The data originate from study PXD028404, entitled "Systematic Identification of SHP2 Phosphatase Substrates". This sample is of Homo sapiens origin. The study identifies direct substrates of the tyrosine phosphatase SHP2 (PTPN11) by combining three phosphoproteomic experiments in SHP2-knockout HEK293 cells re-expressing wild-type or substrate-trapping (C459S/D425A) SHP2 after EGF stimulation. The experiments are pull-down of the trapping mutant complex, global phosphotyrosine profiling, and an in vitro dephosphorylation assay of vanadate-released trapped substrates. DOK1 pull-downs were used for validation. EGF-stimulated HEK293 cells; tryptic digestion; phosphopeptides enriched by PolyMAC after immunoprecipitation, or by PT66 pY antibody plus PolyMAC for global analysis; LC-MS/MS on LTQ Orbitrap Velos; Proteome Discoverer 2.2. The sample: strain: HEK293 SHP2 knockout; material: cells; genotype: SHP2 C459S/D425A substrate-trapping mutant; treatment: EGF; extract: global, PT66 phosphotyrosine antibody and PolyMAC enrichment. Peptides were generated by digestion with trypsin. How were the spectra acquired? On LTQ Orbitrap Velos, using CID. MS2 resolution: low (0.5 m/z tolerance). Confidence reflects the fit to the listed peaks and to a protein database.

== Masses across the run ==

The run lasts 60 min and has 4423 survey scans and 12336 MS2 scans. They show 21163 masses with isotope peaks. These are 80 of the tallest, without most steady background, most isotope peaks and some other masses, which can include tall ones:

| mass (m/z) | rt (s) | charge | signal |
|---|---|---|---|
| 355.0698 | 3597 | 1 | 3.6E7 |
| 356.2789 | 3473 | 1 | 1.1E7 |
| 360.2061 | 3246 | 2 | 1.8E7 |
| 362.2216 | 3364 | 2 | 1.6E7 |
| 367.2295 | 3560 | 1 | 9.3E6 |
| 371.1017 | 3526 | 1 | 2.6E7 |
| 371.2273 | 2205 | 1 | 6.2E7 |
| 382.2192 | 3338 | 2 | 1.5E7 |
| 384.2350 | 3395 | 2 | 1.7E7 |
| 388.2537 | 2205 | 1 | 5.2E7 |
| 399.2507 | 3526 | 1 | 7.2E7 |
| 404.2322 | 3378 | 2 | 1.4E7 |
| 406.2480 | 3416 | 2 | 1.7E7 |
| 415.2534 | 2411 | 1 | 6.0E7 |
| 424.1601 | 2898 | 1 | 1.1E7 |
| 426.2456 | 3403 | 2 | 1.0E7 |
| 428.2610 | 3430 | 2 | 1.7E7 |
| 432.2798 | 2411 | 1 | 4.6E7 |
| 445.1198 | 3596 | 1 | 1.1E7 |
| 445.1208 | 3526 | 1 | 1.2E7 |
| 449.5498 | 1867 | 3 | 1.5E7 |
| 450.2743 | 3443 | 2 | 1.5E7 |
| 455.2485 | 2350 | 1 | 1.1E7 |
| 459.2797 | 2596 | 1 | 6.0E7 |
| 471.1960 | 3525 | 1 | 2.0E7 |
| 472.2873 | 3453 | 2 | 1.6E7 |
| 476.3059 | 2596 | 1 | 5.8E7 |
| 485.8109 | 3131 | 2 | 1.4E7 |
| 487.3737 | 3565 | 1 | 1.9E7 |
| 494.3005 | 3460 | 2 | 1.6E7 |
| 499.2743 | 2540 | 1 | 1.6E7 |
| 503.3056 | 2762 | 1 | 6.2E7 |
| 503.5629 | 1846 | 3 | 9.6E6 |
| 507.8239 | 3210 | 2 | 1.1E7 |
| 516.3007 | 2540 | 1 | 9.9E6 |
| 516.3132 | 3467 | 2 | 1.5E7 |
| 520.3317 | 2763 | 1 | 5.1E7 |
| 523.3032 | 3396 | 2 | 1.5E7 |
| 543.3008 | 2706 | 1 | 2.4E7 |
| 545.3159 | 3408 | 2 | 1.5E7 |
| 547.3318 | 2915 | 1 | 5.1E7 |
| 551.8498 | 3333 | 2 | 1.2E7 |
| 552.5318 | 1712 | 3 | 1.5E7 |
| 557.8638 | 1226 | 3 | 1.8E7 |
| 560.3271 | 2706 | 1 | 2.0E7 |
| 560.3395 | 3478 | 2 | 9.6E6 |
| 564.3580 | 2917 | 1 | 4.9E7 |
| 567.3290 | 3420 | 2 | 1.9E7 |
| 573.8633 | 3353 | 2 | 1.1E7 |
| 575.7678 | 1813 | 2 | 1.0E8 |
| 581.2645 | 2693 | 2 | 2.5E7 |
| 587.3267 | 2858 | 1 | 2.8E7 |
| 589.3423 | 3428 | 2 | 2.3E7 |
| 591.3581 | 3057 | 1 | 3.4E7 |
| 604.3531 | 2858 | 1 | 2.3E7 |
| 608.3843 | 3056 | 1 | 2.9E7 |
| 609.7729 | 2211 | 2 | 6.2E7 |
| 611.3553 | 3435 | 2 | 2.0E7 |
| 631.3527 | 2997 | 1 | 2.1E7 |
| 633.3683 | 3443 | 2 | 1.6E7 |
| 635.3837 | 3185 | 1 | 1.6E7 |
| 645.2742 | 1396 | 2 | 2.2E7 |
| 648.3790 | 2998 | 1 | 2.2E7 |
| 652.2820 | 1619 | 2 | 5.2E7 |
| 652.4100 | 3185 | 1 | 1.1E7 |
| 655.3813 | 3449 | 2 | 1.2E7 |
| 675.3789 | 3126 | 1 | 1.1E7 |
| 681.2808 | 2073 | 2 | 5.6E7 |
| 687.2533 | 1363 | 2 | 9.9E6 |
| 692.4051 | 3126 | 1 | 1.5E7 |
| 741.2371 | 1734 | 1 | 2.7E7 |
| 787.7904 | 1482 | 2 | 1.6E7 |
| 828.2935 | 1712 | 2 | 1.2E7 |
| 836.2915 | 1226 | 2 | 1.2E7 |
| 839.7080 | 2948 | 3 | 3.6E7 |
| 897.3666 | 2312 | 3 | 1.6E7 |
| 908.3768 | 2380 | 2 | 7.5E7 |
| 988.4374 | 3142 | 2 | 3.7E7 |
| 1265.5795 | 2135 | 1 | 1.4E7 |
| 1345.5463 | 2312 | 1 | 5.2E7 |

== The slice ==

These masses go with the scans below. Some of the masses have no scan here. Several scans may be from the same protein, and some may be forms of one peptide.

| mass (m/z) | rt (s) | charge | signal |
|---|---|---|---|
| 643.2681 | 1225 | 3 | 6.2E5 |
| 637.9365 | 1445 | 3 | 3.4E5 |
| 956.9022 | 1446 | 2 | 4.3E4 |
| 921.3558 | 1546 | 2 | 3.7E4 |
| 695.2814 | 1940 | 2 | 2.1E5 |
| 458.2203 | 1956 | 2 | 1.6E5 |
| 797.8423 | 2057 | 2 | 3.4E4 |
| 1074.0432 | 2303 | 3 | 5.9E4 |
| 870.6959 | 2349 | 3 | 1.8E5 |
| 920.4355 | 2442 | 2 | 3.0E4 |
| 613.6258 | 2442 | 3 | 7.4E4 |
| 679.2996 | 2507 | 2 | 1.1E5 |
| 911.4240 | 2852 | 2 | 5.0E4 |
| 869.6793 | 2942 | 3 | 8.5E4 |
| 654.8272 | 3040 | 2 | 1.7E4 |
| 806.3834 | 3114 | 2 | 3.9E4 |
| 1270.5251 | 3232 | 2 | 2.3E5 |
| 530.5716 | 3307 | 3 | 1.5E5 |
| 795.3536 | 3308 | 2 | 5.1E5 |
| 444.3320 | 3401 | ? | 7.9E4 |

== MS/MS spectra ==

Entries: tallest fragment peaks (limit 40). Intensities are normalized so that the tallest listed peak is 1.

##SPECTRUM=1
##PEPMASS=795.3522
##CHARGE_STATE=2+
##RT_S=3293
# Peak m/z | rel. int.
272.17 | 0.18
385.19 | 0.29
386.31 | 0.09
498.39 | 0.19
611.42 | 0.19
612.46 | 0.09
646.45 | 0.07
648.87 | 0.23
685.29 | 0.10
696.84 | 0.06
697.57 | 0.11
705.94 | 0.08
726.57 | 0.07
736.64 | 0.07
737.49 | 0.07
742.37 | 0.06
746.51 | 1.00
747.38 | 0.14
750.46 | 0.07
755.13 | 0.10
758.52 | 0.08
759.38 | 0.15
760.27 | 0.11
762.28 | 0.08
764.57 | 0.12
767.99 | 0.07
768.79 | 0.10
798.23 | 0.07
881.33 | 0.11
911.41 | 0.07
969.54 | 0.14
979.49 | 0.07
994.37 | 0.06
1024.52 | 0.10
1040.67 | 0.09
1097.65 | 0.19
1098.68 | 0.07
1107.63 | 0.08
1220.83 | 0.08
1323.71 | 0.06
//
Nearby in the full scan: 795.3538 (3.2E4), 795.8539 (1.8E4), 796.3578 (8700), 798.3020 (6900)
Candidates:
* VPS(ph)EGAY(ph)DIILPR, 99%
Protein: G-protein coupled receptor family C group 5 member C (GPRC5C, Q9NQ84)
Fragment ions:
* 272.17 = y2
* 385.19 = y3
* 498.39 = y4
* 611.42 = y5
* 726.57 = y6
* 969.54 = y7
* 1040.67 = y8
* 1097.65 = y9
* 697.57 = y11++
* 979.49 = b8
* 696.84 = y12-H3PO4++
* 881.33 = b8-H3PO4
* 994.37 = b9-H3PO4
* 1107.63 = b10-H3PO4
* 746.51 = prec-H3PO4++
* 386.31 = y3 13C
* 612.46 = y5 13C
* 1098.68 = y9 13C

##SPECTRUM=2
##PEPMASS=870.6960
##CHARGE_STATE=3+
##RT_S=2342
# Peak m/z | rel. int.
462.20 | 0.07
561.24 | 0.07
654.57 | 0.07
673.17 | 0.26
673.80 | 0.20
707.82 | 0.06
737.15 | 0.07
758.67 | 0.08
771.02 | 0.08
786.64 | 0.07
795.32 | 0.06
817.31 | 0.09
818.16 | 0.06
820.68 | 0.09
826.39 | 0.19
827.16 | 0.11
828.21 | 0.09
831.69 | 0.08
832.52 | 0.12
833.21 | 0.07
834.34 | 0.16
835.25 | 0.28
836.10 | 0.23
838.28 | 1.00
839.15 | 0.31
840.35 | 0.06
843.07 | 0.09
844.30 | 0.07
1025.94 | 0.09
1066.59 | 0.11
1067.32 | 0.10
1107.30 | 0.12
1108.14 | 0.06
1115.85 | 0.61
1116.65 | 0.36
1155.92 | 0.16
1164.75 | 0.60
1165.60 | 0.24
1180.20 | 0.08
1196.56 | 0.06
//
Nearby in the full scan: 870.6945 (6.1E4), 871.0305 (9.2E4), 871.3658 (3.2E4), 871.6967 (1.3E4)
Candidates:
* GPGAPGLAHLQESQAGS(ph)DT(ph)DVEEGK, 55%
* GPGAPGLAHLQES(ph)QAGSDT(ph)DVEEGK, 20%
* GPGAPGLAHLQES(ph)QAGS(ph)DTDVEEGK, 10%
These differ only in where the modification sits.
Protein: Mediator of DNA damage checkpoint protein 1 (MDC1, Q14676)
Fragment ions, taking the likeliest candidate:
* 462.20 = y4
* 561.24 = y5
* 1196.56 = y10
* 1115.85 = y20++
* 1164.75 = y21++
* 707.82 = b15++
* 1067.32 = y20-H3PO4++
* 771.02 = b17-H3PO4++
* 838.28 = prec-H3PO4+++

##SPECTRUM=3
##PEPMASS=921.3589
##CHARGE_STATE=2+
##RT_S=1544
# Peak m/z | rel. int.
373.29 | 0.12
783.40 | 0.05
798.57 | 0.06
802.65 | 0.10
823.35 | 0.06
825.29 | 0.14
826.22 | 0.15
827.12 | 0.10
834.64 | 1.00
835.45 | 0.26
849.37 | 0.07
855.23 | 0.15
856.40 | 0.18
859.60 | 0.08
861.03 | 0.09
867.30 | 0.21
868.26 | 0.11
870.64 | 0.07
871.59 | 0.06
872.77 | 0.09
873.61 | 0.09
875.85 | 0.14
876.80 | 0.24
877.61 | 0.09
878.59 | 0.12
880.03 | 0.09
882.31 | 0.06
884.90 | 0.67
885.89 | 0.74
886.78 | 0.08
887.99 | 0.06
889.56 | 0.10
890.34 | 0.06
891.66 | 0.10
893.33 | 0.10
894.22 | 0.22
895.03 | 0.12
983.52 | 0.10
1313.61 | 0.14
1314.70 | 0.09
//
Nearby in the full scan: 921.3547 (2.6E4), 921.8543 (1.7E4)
Candidates:
* SSPEQSY(ph)QGDM(ox)YPTR, 50%
* SSPEQS(ph)YQGDM(ox)YPTR, 45%
These differ only in where the modification sits.
Protein: G-protein coupled receptor family C group 5 member C (GPRC5C, Q9NQ84)
Fragment ions, taking the likeliest candidate:
* 373.29 = y3
* 798.57 = y6
* 855.23 = y7
* 983.52 = y8
* 1313.61 = y10
* 834.64 = y13++
* 1314.70 = y10 13C

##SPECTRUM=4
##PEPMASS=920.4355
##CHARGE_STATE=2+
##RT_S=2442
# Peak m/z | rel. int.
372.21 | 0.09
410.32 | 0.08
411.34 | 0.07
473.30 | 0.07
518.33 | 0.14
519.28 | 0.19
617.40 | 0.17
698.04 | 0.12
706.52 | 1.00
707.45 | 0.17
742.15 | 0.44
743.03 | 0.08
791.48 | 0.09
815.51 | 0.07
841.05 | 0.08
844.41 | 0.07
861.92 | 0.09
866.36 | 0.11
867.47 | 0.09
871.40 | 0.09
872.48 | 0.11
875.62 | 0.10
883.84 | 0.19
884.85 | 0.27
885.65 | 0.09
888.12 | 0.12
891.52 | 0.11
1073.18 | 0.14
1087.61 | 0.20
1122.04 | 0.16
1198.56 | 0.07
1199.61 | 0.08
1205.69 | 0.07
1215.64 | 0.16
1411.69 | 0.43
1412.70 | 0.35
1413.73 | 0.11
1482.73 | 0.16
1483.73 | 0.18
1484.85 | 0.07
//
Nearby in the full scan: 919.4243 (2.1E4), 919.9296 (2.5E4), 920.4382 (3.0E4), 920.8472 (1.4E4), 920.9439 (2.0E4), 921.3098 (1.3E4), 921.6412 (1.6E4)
Candidates:
* QEVAPVQY(ph)NIVEQNK isolated at M+1, 98%
Protein: Roundabout homolog 1 (ROBO1, Q9Y6N7)
Fragment ions:
* 518.33 = y4
* 617.40 = y5
* 844.41 = y7
* 1087.61 = y8
* 1215.64 = y9
* 1411.69 = y11
* 706.52 = y11++
* 1482.73 = y12
* 742.15 = y12++
* 791.48 = y13++
* 372.21 = y3-NH3
* 1198.56 = y9-NH3
* 410.32 = b4-H2O
* 1205.69 = b10-NH3
* 1412.70 = y11 13C
* 1483.73 = y12 13C

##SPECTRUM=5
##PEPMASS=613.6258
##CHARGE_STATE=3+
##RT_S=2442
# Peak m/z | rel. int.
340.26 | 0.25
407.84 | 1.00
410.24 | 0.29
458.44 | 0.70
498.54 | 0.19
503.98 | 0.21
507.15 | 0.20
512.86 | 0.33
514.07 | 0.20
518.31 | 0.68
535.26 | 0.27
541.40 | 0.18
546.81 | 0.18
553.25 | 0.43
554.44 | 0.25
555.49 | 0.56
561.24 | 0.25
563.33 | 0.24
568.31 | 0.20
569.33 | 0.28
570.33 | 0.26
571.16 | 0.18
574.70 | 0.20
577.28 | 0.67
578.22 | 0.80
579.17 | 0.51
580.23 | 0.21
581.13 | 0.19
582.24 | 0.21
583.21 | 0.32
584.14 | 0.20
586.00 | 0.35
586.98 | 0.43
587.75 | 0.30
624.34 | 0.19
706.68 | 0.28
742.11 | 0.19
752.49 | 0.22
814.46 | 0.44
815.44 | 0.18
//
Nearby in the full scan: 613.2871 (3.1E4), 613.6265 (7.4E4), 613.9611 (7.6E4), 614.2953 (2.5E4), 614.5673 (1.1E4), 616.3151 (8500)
Candidates:
* QEVAPVQY(ph)NIVEQNK, 90%
Protein: Roundabout homolog 1 (ROBO1, Q9Y6N7)
Fragment ions:
* 518.31 = y4
* 706.68 = y11++
* 742.11 = y12++
* 624.34 = b6
* 752.49 = b7
* 498.54 = b8++
* 555.49 = b9++
* 410.24 = b4-H2O

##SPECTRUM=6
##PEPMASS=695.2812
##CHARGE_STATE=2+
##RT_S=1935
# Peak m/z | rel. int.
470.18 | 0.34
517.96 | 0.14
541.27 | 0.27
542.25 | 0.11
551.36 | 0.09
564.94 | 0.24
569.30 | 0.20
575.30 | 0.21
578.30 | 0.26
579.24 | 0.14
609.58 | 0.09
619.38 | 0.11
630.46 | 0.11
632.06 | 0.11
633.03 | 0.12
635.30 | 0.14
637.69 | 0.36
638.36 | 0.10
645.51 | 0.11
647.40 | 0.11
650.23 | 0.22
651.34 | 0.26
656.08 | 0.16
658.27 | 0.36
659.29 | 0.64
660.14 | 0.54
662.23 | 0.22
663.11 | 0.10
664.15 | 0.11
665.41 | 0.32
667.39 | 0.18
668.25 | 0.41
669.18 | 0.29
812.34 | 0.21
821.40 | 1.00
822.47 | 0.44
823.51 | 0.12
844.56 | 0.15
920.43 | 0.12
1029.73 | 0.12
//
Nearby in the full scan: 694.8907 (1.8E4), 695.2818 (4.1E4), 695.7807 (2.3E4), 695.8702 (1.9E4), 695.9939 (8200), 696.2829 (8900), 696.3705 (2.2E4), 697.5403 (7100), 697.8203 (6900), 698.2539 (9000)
Candidates:
* (pyro)-QEDGGVY(ph)SSSGLK, 85%
Protein: Tyrosine-protein kinase Fer (FER, P16591)
Fragment ions:
* 578.30 = y6
* 821.40 = y7
* 920.43 = y8
* 517.96 = y10++
* 575.30 = y11++
* 470.18 = b5
* 569.30 = b6
* 812.34 = b7
* 541.27 = a6
* 822.47 = y7 13C

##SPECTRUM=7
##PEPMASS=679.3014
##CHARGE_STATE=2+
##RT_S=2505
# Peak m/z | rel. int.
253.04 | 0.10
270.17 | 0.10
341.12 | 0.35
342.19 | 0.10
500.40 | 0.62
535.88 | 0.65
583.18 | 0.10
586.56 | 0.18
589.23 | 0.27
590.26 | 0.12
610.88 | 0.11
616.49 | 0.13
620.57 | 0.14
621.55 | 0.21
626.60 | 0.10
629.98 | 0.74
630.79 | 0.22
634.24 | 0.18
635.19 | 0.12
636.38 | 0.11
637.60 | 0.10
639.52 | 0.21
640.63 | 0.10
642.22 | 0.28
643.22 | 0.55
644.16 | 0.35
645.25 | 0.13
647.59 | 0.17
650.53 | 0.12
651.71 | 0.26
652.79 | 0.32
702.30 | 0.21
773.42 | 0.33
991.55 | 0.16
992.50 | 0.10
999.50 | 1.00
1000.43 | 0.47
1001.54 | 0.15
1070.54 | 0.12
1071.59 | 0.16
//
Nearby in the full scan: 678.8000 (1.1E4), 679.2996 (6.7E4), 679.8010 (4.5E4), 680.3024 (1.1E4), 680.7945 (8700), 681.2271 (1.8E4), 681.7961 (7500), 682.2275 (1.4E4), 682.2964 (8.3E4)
Candidates:
* WTAPEALNY(ph)GR, 99%
Protein: Tyrosine-protein kinase Fer (FER, P16591) (or a close relative)
Fragment ions:
* 589.23 = y4
* 702.30 = y5
* 773.42 = y6
* 999.50 = y8
* 500.40 = y8++
* 1070.54 = y9
* 535.88 = y9++
* 586.56 = y10++
* 270.17 = b2-H2O
* 341.12 = b3-H2O
* 590.26 = y4 13C
* 1000.43 = y8 13C

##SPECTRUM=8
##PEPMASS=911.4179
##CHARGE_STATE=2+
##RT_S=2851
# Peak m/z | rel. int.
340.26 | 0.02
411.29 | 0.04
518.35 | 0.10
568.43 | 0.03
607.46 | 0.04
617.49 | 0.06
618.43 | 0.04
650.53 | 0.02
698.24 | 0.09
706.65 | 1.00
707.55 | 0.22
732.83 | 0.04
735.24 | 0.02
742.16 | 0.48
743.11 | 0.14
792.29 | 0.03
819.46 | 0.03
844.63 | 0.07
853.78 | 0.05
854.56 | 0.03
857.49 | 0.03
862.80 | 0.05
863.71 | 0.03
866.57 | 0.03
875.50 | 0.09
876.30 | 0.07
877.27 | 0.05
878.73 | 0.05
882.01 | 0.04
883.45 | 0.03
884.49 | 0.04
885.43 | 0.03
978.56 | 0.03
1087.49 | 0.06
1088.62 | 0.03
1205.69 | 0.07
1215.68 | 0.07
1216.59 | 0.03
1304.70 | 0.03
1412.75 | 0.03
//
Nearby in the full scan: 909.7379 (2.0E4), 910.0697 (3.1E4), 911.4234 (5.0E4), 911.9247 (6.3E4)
Compared with scan 5, this peptide measures about 17.03 Da lighter. The peaks in common include that scan's y4, y11++ and y12++. Moved by the same mass: that scan's b6 to 607.46.
Candidates:
* (pyro)-QEVAPVQY(ph)NIVEQNK, 99%
Protein: Roundabout homolog 1 (ROBO1, Q9Y6N7)
Fragment ions:
* 518.35 = y4
* 617.49 = y5
* 844.63 = y7
* 1087.49 = y8
* 1215.68 = y9
* 706.65 = y11++
* 742.16 = y12++
* 340.26 = b3
* 411.29 = b4
* 607.46 = b6
* 978.56 = b8
* 1205.69 = b10
* 1304.70 = b11
* 1088.62 = y8 13C
* 1216.59 = y9 13C

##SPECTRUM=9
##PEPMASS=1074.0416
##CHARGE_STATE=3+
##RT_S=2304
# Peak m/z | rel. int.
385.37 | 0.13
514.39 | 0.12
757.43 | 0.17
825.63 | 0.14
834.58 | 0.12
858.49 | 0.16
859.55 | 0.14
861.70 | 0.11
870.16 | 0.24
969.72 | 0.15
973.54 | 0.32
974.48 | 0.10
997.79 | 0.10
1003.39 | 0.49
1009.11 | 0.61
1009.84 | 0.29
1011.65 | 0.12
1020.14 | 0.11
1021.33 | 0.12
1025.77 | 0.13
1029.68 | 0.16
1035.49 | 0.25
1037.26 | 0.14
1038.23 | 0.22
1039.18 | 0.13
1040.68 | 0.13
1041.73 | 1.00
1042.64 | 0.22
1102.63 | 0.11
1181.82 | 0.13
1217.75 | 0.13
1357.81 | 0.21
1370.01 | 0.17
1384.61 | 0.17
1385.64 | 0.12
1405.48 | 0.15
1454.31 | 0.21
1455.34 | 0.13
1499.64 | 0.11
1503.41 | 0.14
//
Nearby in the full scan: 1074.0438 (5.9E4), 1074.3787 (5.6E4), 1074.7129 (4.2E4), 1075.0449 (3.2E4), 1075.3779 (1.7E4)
Candidates:
* SQS(ph)DLDDQHDY(ph)DSVAS(ph)DEDTDQEPLR, 15%
* S(ph)QSDLDDQHDY(ph)DSVAS(ph)DEDTDQEPLR, 15%
* SQS(ph)DLDDQHDYDS(ph)VAS(ph)DEDTDQEPLR, 10%
* S(ph)QSDLDDQHDYDS(ph)VAS(ph)DEDTDQEPLR, 10%
These differ only in where the modification sits.
Protein: ARF GTPase-activating protein GIT1 (GIT1, Q9Y2X7), if the peptide is right
Fragment ions, taking the likeliest candidate:
* 385.37 = y3
* 514.39 = y4
* 757.43 = y6
* 858.49 = y7
* 973.54 = y8
* 1102.63 = y9
* 1217.75 = y10
* 1384.61 = y11
* 1503.41 = y24++
* 1009.11 = y17-H3PO4++
* 1454.31 = y24-H3PO4++
* 834.58 = b14-H3PO4++
* 870.16 = b15-H3PO4++ or y15-H2O++
* 1041.73 = prec-H3PO4+++
* 974.48 = y8 13C
* 1385.64 = y11 13C

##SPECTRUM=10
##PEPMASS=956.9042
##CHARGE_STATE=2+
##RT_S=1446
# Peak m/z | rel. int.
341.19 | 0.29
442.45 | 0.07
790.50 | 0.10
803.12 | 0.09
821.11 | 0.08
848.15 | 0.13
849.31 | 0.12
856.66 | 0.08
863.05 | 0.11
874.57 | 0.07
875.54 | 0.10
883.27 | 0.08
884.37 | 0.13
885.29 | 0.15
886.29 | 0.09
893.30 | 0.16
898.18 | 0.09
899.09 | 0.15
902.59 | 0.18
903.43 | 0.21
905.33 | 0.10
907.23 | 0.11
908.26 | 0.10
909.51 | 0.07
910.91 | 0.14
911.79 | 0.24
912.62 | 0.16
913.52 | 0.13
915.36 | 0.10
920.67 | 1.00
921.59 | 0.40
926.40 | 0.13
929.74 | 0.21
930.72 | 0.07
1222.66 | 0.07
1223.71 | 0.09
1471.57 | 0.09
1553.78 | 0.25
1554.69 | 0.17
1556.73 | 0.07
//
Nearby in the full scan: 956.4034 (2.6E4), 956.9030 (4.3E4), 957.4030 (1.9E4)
Candidates:
* AEDMY(ph)SAQSHQAATPPK isolated at M+1, 95%
Protein: G-protein coupled receptor family C group 5 member C (GPRC5C, Q9NQ84)
Fragment ions:
* 341.19 = y3
* 442.45 = y4
* 1222.66 = y12
* 856.66 = y15++
* 920.67 = y16++
* 848.15 = b7
* 883.27 = b16++
* 911.79 = y16-H2O++

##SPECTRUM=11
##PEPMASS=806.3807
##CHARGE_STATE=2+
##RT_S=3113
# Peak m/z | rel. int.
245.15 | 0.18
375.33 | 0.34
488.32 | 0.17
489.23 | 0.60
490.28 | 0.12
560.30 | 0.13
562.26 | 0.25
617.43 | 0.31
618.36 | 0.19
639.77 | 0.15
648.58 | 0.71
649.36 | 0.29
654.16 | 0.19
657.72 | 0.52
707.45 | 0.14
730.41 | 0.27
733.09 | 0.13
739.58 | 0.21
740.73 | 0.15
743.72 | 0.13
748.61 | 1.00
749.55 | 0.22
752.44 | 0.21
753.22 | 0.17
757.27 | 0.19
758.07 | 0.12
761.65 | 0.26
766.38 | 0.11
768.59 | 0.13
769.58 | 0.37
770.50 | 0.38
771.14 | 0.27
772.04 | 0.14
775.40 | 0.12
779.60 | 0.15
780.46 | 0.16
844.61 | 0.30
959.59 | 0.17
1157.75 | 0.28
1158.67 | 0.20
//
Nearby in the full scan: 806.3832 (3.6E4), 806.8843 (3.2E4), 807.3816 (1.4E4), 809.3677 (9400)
Candidates:
* SLSS(ph)PTDNLELSLR, 50%
* SLS(ph)SPTDNLELSLR, 30%
* S(ph)LSSPTDNLELSLR, 15%
These differ only in where the modification sits.
Protein: ARF GTPase-activating protein GIT1 (GIT1, Q9Y2X7)
Fragment ions, taking the likeliest candidate:
* 375.33 = y3
* 488.32 = y4
* 617.43 = y5
* 730.41 = y6
* 844.61 = y7
* 959.59 = y8
* 1157.75 = y10
* 768.59 = b7
* 657.72 = y12-H3PO4++
* 1158.67 = y10 13C

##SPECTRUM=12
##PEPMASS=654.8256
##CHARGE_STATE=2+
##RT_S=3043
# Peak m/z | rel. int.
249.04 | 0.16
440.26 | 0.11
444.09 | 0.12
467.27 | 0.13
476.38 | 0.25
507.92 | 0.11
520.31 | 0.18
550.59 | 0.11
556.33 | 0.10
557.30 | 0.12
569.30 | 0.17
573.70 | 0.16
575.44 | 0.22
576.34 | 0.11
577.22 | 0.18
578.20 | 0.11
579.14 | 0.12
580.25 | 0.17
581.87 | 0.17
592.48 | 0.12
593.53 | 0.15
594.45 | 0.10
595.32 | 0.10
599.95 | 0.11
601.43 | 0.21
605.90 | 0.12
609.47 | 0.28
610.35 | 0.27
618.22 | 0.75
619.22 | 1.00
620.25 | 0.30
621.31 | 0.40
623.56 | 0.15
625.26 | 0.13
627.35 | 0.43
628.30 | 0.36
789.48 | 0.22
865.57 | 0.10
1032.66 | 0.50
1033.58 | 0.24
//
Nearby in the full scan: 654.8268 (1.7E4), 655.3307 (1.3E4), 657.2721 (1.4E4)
Candidates:
* YLY(ph)TLVITDK, 98%
Protein: Large ribosomal subunit protein eL38 (RPL38, P63173)
Fragment ions:
* 476.38 = y4
* 575.44 = y5
* 789.48 = y7
* 1032.66 = y8
* 520.31 = b3
* 621.31 = b4
* 1033.58 = y8 13C

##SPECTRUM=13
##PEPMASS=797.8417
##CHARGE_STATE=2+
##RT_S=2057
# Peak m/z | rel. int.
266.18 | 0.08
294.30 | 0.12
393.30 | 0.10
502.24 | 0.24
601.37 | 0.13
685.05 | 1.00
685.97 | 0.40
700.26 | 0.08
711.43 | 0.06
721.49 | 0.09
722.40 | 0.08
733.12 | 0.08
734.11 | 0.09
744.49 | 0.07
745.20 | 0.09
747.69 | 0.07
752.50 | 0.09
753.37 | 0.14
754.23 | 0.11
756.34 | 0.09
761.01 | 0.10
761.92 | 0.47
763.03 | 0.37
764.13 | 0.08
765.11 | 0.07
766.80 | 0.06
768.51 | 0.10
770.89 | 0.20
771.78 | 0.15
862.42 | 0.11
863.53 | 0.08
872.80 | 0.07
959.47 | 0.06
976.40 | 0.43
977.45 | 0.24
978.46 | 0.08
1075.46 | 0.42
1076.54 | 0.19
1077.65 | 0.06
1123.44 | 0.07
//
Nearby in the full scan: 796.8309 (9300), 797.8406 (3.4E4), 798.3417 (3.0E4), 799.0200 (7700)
Candidates:
* EPPPVVNY(ph)EEDAR, 90%
Protein: Tyrosine-protein kinase Fer (FER, P16591)
Fragment ions:
* 862.42 = y6
* 976.40 = y7
* 1075.46 = y8
* 685.05 = y11++
* 502.24 = b5-H2O
* 393.30 = a4
* 601.37 = b6-H2O or y5-H2O
* 863.53 = y6 13C
* 977.45 = y7 13C
* 1076.54 = y8 13C

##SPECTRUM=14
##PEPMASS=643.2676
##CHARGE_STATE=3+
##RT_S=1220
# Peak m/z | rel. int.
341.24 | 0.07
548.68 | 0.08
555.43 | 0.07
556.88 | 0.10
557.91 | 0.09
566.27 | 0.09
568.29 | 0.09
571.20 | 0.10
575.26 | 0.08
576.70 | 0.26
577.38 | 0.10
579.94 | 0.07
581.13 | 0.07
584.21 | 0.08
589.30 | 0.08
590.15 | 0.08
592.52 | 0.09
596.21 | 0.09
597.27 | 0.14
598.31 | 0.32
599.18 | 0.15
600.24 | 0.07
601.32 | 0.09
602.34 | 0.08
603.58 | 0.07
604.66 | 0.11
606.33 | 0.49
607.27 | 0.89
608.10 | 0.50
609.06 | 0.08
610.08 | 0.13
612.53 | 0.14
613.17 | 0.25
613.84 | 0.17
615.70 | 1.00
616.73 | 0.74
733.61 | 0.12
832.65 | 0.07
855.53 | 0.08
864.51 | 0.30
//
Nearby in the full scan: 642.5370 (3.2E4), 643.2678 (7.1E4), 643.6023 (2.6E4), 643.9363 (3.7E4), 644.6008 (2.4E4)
Candidates:
* AEDM(ox)YSAQSHQAAT(ph)PPK, 75%
* AEDM(ox)Y(ph)SAQSHQAATPPK, 10%
These differ only in where the modification sits.
Protein: G-protein coupled receptor family C group 5 member C (GPRC5C, Q9NQ84)
Fragment ions, taking the likeliest candidate:
* 341.24 = y3
* 733.61 = y13++
* 864.51 = y15++
* 576.70 = y15+++
* 575.26 = y5-H2O
* 566.27 = y6-H3PO4
* 855.53 = y15-H2O++

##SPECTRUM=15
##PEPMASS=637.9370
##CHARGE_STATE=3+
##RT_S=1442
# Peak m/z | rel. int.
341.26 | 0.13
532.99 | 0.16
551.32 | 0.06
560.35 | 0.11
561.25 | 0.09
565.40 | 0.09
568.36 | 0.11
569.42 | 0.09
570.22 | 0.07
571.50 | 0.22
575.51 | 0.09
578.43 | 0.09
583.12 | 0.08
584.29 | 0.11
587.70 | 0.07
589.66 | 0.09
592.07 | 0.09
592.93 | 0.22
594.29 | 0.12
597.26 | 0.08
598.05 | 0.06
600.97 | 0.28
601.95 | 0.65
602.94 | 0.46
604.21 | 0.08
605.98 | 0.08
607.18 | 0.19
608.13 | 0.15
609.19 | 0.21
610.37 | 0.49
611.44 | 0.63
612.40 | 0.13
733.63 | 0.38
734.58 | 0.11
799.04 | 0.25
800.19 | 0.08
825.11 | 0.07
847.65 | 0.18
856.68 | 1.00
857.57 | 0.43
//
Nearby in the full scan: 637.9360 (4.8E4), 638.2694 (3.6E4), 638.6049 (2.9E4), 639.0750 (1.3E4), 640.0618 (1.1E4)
Candidates:
* AEDMY(ph)SAQSHQAATPPK, 60%
* AEDMYSAQSHQAAT(ph)PPK, 25%
* AEDMYS(ph)AQSHQAATPPK, 10%
These differ only in where the modification sits.
Protein: G-protein coupled receptor family C group 5 member C (GPRC5C, Q9NQ84)
Fragment ions, taking the likeliest candidate:
* 341.26 = y3
* 584.29 = y6
* 568.36 = y11++
* 733.63 = y13++
* 799.04 = y14++
* 856.68 = y15++
* 571.50 = y15+++
* 600.97 = b10++
* 532.99 = y10++ or y14+++

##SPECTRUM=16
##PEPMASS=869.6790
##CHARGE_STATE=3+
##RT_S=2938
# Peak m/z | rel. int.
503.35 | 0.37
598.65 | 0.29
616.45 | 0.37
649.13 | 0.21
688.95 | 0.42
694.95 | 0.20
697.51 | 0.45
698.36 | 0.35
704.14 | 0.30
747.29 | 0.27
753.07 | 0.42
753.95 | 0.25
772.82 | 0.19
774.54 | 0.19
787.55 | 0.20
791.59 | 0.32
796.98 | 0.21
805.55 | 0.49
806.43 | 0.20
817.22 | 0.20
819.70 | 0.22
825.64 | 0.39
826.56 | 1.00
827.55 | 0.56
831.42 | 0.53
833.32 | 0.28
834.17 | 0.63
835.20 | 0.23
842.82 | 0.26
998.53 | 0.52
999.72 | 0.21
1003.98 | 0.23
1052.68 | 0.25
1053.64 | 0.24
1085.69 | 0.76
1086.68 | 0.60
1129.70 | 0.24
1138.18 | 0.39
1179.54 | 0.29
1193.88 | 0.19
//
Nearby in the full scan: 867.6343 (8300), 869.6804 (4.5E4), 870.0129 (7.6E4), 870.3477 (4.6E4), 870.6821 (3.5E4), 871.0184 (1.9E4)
Candidates:
* HGSGADS(ph)DY(ph)ENTQSGDPLLGLEGK, 35%
* HGS(ph)GADSDY(ph)ENTQSGDPLLGLEGK, 35%
* HGS(ph)GADS(ph)DYENTQSGDPLLGLEGK, 15%
These differ only in where the modification sits.
Protein: ARF GTPase-activating protein GIT1 (GIT1, Q9Y2X7)
Fragment ions, taking the likeliest candidate:
* 503.35 = y5
* 616.45 = y6
* 826.56 = y8
* 998.53 = y10
* 1085.69 = y11
* 805.55 = b14++
* 834.17 = b15++
* 1138.18 = b21++
* 1003.98 = b19-H3PO4++
* 649.13 = y13-H2O++ or b12-H3PO4++
* 827.55 = y8 13C
* 999.72 = y10 13C
* 1086.68 = y11 13C

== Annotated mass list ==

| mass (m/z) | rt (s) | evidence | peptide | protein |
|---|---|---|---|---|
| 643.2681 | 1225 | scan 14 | AEDM(ox)YSAQSHQAAT(ph)PPK (site uncertain) | GPRC5C |
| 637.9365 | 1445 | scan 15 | AEDMY(ph)SAQSHQAATPPK (site uncertain) | GPRC5C |
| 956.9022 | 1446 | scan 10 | AEDMY(ph)SAQSHQAATPPK isolated at M+1 | GPRC5C |
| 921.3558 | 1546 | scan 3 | SSPEQSY(ph)QGDM(ox)YPTR (site uncertain) | GPRC5C |
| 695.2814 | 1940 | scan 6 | (pyro)-QEDGGVY(ph)SSSGLK | FER |
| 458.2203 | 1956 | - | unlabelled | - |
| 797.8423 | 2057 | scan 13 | EPPPVVNY(ph)EEDAR | FER |
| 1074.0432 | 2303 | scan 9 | SQS(ph)DLDDQHDY(ph)DSVAS(ph)DEDTDQEPLR (only a guess) | GIT1, if the peptide is right |
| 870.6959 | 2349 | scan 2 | GPGAPGLAHLQESQAGS(ph)DT(ph)DVEEGK (site uncertain) | MDC1 |
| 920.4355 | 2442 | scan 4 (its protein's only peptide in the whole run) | QEVAPVQY(ph)NIVEQNK isolated at M+1 | ROBO1 (rests on one peptide) |
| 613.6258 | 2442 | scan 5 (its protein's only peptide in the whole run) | QEVAPVQY(ph)NIVEQNK | ROBO1 (rests on one peptide) |
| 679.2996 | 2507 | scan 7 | WTAPEALNY(ph)GR | FER (or a close relative) |
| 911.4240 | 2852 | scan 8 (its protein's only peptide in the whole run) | (pyro)-QEVAPVQY(ph)NIVEQNK | ROBO1 (rests on one peptide) |
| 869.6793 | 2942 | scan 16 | HGSGADS(ph)DY(ph)ENTQSGDPLLGLEGK (site uncertain) | GIT1 |
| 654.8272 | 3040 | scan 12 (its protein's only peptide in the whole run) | YLY(ph)TLVITDK | RPL38 (rests on one peptide) |
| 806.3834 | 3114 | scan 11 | SLSS(ph)PTDNLELSLR (site uncertain) | GIT1 |
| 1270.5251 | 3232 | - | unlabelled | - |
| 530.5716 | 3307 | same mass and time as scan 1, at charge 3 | VPS(ph)EGAY(ph)DIILPR | GPRC5C |
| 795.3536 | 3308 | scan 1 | VPS(ph)EGAY(ph)DIILPR | GPRC5C |
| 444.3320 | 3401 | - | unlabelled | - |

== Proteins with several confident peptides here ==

- Scans 1, 3, 10, 14 and 15: 3 peptides of G-protein coupled receptor family C group 5 member C (GPRC5C, Q9NQ84). These scans cover residues 306-320, 381-393 and 410-426 of its 441 residues.
- Scans 6, 7 and 13: 3 peptides of Tyrosine-protein kinase Fer (FER, P16591). These scans cover residues 395-407, 708-720 and 726-736 of its 822 residues. 1 of the peptides could also come from a close relative.
- Scans 11 and 16: 2 peptides of ARF GTPase-activating protein GIT1 (GIT1, Q9Y2X7). These scans cover residues 359-372 and 590-613 of its 761 residues. Scan 9 may belong here too.